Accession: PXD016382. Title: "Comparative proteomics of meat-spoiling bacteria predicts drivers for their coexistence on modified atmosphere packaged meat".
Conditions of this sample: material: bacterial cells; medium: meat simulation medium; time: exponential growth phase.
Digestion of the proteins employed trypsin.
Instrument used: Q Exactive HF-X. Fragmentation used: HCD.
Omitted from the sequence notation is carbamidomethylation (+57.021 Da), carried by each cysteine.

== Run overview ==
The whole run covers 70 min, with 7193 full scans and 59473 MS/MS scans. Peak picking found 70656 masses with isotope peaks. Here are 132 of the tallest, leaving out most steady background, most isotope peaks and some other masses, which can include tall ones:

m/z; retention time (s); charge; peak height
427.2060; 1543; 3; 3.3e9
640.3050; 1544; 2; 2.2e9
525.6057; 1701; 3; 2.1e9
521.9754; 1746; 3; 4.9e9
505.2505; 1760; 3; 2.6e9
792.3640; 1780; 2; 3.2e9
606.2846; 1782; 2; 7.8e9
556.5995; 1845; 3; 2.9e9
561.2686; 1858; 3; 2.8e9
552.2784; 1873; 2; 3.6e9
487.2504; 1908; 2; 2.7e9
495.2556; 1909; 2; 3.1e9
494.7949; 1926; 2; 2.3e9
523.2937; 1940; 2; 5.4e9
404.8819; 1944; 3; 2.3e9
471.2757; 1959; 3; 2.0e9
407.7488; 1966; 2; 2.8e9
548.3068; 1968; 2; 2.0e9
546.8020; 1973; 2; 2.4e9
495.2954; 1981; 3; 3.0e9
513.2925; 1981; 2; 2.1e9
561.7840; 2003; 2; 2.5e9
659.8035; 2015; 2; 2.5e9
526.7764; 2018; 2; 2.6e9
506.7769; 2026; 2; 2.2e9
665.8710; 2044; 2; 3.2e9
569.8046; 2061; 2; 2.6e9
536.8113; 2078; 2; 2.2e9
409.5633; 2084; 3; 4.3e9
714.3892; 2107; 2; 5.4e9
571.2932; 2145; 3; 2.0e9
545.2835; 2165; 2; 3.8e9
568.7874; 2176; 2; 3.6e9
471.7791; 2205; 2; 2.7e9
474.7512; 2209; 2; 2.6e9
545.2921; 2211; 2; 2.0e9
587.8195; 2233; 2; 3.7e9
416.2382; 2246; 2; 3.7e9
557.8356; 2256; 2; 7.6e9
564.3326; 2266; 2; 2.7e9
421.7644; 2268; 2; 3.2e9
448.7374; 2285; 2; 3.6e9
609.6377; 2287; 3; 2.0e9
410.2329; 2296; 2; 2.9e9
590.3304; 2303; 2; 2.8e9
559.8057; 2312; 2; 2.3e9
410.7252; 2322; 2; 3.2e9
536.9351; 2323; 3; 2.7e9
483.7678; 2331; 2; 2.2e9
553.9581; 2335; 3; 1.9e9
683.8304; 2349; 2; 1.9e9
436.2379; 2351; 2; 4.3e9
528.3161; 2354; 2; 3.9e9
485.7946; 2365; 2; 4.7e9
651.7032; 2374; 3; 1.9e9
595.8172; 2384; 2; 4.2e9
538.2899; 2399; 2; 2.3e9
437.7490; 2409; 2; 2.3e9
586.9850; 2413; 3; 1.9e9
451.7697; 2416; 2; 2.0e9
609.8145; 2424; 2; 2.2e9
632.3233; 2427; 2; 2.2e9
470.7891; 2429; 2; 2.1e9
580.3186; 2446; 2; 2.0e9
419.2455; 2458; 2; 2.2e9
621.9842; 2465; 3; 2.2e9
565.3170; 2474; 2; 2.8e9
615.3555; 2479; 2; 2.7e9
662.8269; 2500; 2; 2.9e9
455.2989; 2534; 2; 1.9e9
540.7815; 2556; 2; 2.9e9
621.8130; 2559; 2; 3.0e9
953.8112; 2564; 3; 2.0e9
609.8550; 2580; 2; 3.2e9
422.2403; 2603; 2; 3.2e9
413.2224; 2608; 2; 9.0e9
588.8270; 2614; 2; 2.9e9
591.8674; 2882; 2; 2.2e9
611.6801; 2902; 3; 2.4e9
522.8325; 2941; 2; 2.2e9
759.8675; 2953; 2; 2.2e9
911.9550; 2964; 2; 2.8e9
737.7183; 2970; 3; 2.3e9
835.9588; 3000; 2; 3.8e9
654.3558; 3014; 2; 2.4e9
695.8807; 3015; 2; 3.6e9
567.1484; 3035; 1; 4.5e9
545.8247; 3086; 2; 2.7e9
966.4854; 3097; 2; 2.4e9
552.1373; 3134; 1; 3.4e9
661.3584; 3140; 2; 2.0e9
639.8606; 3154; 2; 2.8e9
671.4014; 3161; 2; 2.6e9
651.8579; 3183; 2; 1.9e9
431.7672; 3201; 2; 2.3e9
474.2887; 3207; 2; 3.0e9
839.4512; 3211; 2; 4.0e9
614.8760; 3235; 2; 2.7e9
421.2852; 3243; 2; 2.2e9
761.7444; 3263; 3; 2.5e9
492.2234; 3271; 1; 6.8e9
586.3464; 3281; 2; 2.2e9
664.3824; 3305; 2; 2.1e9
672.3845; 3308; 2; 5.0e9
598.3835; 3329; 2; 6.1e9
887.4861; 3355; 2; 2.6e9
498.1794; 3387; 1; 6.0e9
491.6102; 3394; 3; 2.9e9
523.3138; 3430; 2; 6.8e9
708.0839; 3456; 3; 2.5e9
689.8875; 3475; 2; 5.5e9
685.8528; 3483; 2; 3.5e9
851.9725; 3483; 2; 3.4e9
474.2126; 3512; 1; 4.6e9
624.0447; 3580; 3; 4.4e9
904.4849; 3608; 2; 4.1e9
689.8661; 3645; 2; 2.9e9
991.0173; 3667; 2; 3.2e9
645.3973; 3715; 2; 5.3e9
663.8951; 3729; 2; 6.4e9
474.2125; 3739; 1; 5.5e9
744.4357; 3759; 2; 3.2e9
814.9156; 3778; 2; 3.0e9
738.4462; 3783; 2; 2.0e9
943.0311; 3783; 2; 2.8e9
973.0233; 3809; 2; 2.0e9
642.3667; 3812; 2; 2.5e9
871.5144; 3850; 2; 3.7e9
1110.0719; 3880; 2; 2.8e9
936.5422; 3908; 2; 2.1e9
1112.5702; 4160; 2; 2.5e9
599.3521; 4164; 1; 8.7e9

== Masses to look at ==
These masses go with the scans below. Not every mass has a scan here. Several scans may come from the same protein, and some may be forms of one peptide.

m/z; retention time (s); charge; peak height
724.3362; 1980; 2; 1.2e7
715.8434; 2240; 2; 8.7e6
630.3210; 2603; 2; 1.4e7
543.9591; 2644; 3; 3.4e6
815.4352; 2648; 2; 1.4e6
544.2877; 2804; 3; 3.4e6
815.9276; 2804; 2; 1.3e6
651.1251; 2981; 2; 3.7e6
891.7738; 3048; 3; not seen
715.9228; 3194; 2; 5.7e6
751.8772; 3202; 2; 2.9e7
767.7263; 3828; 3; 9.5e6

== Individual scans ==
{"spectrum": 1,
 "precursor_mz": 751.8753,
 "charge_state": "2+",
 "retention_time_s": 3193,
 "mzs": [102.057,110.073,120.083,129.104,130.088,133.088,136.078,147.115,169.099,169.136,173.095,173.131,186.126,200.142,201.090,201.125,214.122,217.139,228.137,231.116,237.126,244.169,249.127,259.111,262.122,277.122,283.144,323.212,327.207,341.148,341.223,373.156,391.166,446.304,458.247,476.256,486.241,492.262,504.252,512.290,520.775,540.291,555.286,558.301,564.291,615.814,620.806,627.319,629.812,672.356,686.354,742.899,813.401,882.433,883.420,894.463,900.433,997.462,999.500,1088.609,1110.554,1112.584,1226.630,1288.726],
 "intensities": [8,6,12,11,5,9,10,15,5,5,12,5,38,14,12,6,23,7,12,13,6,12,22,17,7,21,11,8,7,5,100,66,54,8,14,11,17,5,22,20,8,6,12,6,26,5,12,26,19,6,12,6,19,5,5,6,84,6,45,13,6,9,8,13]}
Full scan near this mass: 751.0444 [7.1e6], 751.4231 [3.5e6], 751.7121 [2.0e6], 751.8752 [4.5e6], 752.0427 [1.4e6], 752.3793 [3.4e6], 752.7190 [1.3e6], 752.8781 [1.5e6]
Matched peaks:
147.115 → y1 +K
244.169 → y2 +P
341.223 → y3 +P
512.290 → y5 +GN
627.319 → y6 +N[+0.9840]
813.401 → y7 +W
900.433 → y8 +S
999.500 → y9 +V
1112.584 → y10 +L
1226.630 → y11 +N
277.122 → b2 +EF
391.166 → b3 +N
504.252 → b4 +L
129.104 → y1-H2O
130.088 → y1-NH3
323.212 → y3-H2O
259.111 → b2-H2O
373.156 → b3-H2O
486.241 → b4-H2O
102.057 → a1
249.127 → a2
476.256 → a4
200.142 → NL-CO internal
228.137 → NL internal
262.122 → FN internal
327.207 → NLV internal
120.083 → immonium F
ID: EFNLVSWN[+0.9840]GNPPK, high, 99%
From: YdbC family protein (CKN69_10895, A0A2R8A0P0)

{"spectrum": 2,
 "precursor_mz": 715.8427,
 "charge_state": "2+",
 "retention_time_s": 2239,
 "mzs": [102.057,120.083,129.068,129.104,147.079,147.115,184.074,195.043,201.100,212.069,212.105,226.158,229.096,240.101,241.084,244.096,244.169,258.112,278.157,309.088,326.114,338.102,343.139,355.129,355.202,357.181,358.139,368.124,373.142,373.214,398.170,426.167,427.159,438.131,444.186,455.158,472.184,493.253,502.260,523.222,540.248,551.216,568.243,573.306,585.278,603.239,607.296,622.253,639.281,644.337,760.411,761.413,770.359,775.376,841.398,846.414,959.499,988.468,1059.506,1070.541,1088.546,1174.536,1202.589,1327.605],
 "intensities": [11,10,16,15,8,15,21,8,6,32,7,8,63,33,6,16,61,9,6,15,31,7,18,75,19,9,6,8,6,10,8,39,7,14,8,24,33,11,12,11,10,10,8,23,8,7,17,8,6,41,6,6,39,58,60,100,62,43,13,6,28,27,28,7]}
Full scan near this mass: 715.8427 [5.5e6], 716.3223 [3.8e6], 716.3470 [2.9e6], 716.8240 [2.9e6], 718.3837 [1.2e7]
Matched peaks:
147.115 → y1 +K
244.169 → y2 +P
373.214 → y3 +E
502.260 → y4 +E
644.337 → y6 +AA
775.376 → y7 +M
846.414 → y8 +A
959.499 → y9 +L
1088.546 → y10 +E
1202.589 → y11 +N
229.096 → b2 +NN
343.139 → b3 +N
472.184 → b4 +E
129.104 → y1-H2O
226.158 → y2-H2O
355.202 → y3-H2O
1070.541 → y10-H2O
212.069 → b2-NH3
326.114 → b3-NH3
455.158 → b4-NH3
568.243 → b5-NH3
639.281 → b6-NH3
201.100 → a2
244.096 → NE internal
357.181 → NEL internal
358.139 → NNE internal
102.057 → immonium E
ID: NNNELAMAAEEPK, high, 99%
From: Peptide ABC transporter substrate-binding protein (CKN69_08225, A0A2R7ZZ86)
Apparently also in the isolation window: EQDAFAYNSQMK, charge 2, m/z 716.32; its peaks: b2 258.112, y2 278.157, b3 373.142, y4 493.253, y5 607.296, y6 770.359, y7 841.398, y8 988.468, y9 1059.506, y10 1174.536

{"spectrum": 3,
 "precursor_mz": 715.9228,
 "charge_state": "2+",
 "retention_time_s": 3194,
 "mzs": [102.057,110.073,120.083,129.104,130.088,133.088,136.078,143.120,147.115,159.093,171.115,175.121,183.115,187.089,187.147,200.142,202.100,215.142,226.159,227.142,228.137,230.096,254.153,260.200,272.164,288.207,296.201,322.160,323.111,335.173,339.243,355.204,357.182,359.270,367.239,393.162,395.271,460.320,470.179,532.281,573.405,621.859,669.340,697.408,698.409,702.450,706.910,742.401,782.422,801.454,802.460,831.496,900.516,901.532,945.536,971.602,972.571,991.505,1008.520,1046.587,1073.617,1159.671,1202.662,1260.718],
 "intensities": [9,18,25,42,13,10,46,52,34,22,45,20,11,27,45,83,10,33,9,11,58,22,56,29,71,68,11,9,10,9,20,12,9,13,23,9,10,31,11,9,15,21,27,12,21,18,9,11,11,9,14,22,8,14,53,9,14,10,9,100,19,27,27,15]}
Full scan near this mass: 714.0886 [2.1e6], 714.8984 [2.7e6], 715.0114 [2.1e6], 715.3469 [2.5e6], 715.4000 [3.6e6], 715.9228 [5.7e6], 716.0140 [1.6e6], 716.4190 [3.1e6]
Matched peaks:
147.115 → y1 +K
260.200 → y2 +L
359.270 → y3 +V
460.320 → y4 +T
573.405 → y5 +I
702.450 → y6 +E
831.496 → y7 +E
945.536 → y8 +N
1046.587 → y9 +T
1159.671 → y10 +L
1260.718 → y11 +T
171.115 → b2 +GL
272.164 → b3 +T
129.104 → y1-H2O
130.088 → y1-NH3
621.859 → y11-H2O 2+
254.153 → b3-H2O
367.239 → b4-H2O
143.120 → a2
706.910 → precursor-H2O 2+
187.147 → LT-CO internal
215.142 → LT internal
102.057 → immonium E
ID: GLTLTNEEITVLK, fairly high, 90%
From: YdbC family protein (CKN69_10895, A0A2R8A0P0)

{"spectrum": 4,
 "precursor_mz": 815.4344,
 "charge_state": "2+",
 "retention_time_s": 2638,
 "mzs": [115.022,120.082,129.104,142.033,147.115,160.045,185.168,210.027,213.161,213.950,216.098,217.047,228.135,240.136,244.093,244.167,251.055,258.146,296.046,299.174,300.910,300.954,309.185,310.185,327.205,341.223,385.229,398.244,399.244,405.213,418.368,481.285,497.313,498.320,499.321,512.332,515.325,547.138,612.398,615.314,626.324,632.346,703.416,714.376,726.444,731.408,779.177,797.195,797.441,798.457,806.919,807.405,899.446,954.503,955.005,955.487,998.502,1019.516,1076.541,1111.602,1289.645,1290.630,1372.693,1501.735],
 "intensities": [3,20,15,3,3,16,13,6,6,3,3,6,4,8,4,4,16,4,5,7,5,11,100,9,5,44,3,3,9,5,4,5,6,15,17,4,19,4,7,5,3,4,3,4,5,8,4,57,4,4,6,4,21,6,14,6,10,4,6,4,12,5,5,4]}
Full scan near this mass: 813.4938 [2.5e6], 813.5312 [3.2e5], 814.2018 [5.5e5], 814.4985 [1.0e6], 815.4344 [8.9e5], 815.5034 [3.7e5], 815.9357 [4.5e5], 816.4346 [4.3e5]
Compared with scan 1, this peptide measures about 127.12 Da heavier. The peaks in common include that scan's y1, y2 and y3.
Matched peaks:
147.115 → y1 +K
244.167 → y2 +P
341.223 → y3 +P
626.324 → y6 +NGN
899.446 → y8 +SW
998.502 → y9 +V
1111.602 → y10 +L
1372.693 → y12 +FN
1501.735 → y13 +E
258.146 → b2 +KE
405.213 → b3 +F
632.346 → b5 +NL
731.408 → b6 +V
1289.645 → b11
129.104 → y1-H2O
240.136 → b2-H2O
615.314 → b5-NH3
714.376 → b6-NH3
703.416 → a6
806.919 → precursor-NH3 2+
327.205 → NLV internal
120.082 → immonium F
ID: KEFNLVSWNGNPPK, high, 99%
From: YdbC family protein (CKN69_10895, A0A2R8A0P0)

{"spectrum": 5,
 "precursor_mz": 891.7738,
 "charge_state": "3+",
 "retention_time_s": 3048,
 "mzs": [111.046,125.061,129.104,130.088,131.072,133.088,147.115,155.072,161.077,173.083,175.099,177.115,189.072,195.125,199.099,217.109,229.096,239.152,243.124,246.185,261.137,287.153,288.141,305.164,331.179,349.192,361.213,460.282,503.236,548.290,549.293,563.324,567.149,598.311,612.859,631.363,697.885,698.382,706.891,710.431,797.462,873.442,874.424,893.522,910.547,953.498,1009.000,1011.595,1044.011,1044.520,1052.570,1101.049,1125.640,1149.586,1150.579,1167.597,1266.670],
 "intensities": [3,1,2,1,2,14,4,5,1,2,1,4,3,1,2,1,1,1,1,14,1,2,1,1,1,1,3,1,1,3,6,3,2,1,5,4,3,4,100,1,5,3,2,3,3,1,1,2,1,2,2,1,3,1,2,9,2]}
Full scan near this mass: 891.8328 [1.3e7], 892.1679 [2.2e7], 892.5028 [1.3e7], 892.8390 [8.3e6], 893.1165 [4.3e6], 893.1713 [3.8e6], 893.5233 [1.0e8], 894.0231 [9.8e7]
Matched peaks:
147.115 → y1 +K
1044.011 → y19 2+
229.096 → b2 +NN
130.088 → y1-NH3
1044.520 → y19 2+ iso1
ID: NNNELAMAAEEPKVSEDGLTYTFK with an M+2 precursor, low, 40%
From: Peptide ABC transporter substrate-binding protein (CKN69_08225, A0A2R7ZZ86), if the peptide is right

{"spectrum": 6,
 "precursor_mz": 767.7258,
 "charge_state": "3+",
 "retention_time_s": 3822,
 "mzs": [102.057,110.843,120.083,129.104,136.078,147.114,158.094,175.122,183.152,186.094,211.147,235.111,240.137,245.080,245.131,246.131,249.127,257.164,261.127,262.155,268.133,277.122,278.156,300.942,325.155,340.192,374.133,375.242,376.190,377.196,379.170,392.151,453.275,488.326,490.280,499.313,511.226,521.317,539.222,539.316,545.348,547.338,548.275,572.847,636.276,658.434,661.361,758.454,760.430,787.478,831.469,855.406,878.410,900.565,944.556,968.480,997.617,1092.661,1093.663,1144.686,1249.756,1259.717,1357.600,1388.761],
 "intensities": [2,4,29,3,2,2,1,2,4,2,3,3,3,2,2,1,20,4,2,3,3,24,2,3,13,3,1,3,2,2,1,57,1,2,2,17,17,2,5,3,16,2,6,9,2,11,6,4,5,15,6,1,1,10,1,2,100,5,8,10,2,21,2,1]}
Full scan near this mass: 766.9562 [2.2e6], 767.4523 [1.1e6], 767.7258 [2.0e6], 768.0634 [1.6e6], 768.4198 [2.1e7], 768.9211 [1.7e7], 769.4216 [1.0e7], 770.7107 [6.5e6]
Matched peaks:
147.114 → y1 +K
548.275 → y5
661.361 → y6 +L
760.430 → y7 +V
831.469 → y8 +A
944.556 → y9 +I
855.406 → b7
968.480 → b8 +I
129.104 → y1-H2O
102.057 → immonium E
120.083 → immonium F
136.078 → immonium Y
ID: AKEFSYEIMEEIAVLSENAK, fairly high, 90%
From: YdbC family protein (CKN69_10895, A0A2R8A0P0)

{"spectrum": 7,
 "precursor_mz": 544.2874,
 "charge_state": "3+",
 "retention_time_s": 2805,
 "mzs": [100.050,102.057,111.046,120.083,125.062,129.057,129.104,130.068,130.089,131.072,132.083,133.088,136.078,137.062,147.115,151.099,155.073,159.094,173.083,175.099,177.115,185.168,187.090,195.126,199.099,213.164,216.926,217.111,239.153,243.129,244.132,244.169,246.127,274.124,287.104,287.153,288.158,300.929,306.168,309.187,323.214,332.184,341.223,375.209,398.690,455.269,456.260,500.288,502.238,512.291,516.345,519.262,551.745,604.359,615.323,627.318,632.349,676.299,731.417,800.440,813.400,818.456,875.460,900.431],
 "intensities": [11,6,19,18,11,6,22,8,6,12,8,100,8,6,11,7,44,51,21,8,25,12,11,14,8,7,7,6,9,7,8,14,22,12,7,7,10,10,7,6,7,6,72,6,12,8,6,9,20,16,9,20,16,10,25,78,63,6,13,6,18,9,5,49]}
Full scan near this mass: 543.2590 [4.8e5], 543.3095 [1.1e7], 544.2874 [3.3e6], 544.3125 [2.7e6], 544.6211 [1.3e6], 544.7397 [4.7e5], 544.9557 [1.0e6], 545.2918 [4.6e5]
Compared with scan 4, the neutral mass is about 0.99 Da heavier. Shared peaks include that scan's b5, b6, y1, y2 and y3. Shifted by that mass: that scan's y6 to 627.318, y8 to 900.431.
Matched peaks:
147.115 → y1 +K
244.169 → y2 +P
341.223 → y3 +P
455.269 → y4 +N
512.291 → y5 +G
627.318 → y6 +N[+0.9840]
813.400 → y7 +W
900.431 → y8 +S
519.262 → b4
632.349 → b5 +L
731.417 → b6 +V
818.456 → b7 +S
129.104 → y1-H2O
130.089 → y1-NH3
323.214 → y3-H2O
398.690 → y7-NH3 2+
502.238 → b4-NH3
615.323 → b5-NH3
800.440 → b7-H2O
185.168 → LV-CO internal
213.164 → LV internal
246.127 → SW-CO internal
274.124 → SW internal
287.104 → N[+0.9840]GN internal
375.209 → FNL internal
102.057 → immonium E
120.083 → immonium F
159.094 → immonium W
ID: KEFNLVSWN[+0.9840]GNPPK, high, 99%
From: YdbC family protein (CKN69_10895, A0A2R8A0P0)

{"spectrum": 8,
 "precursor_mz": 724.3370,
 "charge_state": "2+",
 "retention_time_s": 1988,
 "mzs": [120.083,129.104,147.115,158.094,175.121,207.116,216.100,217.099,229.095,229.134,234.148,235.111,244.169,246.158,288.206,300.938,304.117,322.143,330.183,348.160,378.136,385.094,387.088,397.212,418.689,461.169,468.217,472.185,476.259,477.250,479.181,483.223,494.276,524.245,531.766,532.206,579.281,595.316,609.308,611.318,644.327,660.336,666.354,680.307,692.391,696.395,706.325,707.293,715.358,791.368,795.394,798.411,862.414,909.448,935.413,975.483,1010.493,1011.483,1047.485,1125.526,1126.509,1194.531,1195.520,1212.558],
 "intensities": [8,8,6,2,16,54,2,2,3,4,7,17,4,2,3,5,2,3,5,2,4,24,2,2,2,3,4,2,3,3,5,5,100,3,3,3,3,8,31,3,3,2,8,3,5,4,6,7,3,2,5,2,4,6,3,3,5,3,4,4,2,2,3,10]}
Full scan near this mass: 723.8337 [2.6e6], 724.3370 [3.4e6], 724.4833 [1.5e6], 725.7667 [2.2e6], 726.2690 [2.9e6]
Matched peaks:
147.115 → y1 +K
244.169 → y2 +P
644.327 → y6
791.368 → y7 +M[+15.9949]
862.414 → y8 +A
975.483 → y9 +L
229.095 → b2 +NN
472.185 → b4 +NE
129.104 → y1-H2O
798.411 → y8-CH4SO
ID: NNNELAM[+15.9949]AAEEPK with an M+1 precursor, low, 45%
From: Peptide ABC transporter substrate-binding protein (CKN69_08225, A0A2R7ZZ86), if the peptide is right

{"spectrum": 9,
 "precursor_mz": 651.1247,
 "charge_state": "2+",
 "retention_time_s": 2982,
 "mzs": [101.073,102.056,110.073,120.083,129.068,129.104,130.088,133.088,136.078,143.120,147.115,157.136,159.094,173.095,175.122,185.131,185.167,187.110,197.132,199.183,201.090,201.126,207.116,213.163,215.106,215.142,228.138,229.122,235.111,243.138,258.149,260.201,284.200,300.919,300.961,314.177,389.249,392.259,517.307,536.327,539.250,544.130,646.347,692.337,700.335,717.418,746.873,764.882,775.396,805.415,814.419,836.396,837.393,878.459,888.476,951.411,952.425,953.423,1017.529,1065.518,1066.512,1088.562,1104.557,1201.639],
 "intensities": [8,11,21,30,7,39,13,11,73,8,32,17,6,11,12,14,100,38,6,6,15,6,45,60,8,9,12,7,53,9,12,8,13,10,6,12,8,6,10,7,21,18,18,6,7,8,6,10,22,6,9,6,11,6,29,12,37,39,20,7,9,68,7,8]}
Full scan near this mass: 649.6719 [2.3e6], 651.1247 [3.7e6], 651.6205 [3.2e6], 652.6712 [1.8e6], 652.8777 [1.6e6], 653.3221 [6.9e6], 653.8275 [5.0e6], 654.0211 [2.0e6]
Matched peaks: no ion series assigned
ID: no peptide assigned

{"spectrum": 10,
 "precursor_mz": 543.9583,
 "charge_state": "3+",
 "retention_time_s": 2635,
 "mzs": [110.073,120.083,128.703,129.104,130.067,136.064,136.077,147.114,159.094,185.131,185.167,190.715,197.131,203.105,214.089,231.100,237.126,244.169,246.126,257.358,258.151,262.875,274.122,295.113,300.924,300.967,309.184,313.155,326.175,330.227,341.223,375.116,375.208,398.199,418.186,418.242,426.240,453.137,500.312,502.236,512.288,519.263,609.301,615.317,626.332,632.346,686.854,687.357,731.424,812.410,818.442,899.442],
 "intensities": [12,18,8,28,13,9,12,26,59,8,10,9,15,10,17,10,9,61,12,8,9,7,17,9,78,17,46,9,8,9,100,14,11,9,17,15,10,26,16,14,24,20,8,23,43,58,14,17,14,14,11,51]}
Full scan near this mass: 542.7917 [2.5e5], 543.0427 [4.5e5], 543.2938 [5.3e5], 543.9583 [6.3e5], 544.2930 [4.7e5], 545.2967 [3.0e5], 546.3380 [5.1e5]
The same neutral mass as scan 4, in a different charge state and at about the same time. The peaks in common include scan 4's b2, b5, b6, y1, y2, y3, y6 and y8.
Matched peaks:
147.114 → y1 +K
244.169 → y2 +P
341.223 → y3 +P
512.288 → y5 +GN
626.332 → y6 +N
812.410 → y7 +W
899.442 → y8 +S
686.854 → y12 2+
258.151 → b2 +KE
519.263 → b4 +FN
632.346 → b5 +L
731.424 → b6 +V
818.442 → b7 +S
129.104 → y1-H2O
609.301 → y6-NH3
398.199 → y7-NH3 2+
502.236 → b4-NH3
615.317 → b5-NH3
246.126 → SW-CO internal
274.122 → SW internal
375.208 → FNL internal
120.083 → immonium F
159.094 → immonium W
687.357 → y12 2+ iso1
ID: KEFNLVSWNGNPPK, high, 99%
From: YdbC family protein (CKN69_10895, A0A2R8A0P0)

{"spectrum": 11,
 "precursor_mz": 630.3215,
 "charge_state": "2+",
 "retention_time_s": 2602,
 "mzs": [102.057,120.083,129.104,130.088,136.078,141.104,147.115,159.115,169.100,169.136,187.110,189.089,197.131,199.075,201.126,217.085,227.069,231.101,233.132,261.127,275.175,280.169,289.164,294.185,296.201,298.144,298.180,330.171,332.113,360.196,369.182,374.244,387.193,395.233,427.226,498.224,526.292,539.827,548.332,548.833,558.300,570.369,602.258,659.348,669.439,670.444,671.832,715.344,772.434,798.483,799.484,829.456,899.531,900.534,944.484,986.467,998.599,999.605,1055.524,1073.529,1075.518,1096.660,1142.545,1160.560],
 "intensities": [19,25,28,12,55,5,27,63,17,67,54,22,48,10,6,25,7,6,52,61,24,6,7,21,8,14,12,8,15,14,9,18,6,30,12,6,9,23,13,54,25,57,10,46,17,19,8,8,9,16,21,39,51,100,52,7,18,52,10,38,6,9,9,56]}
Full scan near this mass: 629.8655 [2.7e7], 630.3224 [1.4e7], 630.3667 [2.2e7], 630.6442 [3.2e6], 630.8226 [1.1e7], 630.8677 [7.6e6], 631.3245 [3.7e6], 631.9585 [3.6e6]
Matched peaks:
147.115 → y1 +K
294.185 → y2 +F
395.233 → y3 +T
558.300 → y4 +Y
659.348 → y5 +T
772.434 → y6 +L
829.456 → y7 +G
944.484 → y8 +D
1073.529 → y9 +E
1160.560 → y10 +S
187.110 → b2 +VS
129.104 → y1-H2O
130.088 → y1-NH3
1055.524 → y9-H2O
1142.545 → y10-H2O
169.100 → b2-H2O
298.144 → b3-H2O
159.115 → a2
332.113 → SED internal
387.193 → DGLT internal
102.057 → immonium E
120.083 → immonium F
136.078 → immonium Y
ID: VSEDGLTYTFK, high, 99%
From: Peptide ABC transporter substrate-binding protein (CKN69_08225, A0A2R7ZZ86)
Apparently also in the isolation window: YPVTEVPVVGAK, charge 2, m/z 629.87; its peaks: b2 261.127, y3 275.175, b3 360.196, y4 374.244, y6 570.369, y7 669.439, y8 798.483, y9 899.531, y10 998.599

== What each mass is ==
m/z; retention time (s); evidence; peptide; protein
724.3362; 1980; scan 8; NNNELAM[+15.9949]AAEEPK with an M+1 precursor (only a guess); Peptide ABC transporter substrate-binding protein (A0A2R7ZZ86), if the peptide is right
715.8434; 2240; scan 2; NNNELAMAAEEPK; Peptide ABC transporter substrate-binding protein (A0A2R7ZZ86)
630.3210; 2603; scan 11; VSEDGLTYTFK; Peptide ABC transporter substrate-binding protein (A0A2R7ZZ86)
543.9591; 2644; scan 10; KEFNLVSWNGNPPK; YdbC family protein (A0A2R8A0P0)
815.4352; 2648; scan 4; KEFNLVSWNGNPPK; YdbC family protein (A0A2R8A0P0)
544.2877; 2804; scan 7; KEFNLVSWN[+0.9840]GNPPK; YdbC family protein (A0A2R8A0P0)
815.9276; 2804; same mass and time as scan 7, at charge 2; KEFNLVSWN[+0.9840]GNPPK; YdbC family protein (A0A2R8A0P0)
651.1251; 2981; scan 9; unknown; -
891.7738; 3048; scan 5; NNNELAMAAEEPKVSEDGLTYTFK with an M+2 precursor (only a guess); Peptide ABC transporter substrate-binding protein (A0A2R7ZZ86), if the peptide is right
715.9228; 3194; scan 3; GLTLTNEEITVLK; YdbC family protein (A0A2R8A0P0)
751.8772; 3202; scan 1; EFNLVSWN[+0.9840]GNPPK; YdbC family protein (A0A2R8A0P0)
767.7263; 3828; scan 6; AKEFSYEIMEEIAVLSENAK; YdbC family protein (A0A2R8A0P0)

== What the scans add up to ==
- Scans 1, 3, 4, 6, 7 and 10: 4 peptides of YdbC family protein (CKN69_10895, A0A2R8A0P0). These scans cover residues 2-21, 25-38 and 54-66 of its 72 residues.
- Scans 2 and 11: 2 peptides of Peptide ABC transporter substrate-binding protein (CKN69_08225, A0A2R7ZZ86). These scans cover residues 89-112 of its 562 residues. Scans 5 and 8 may belong here too.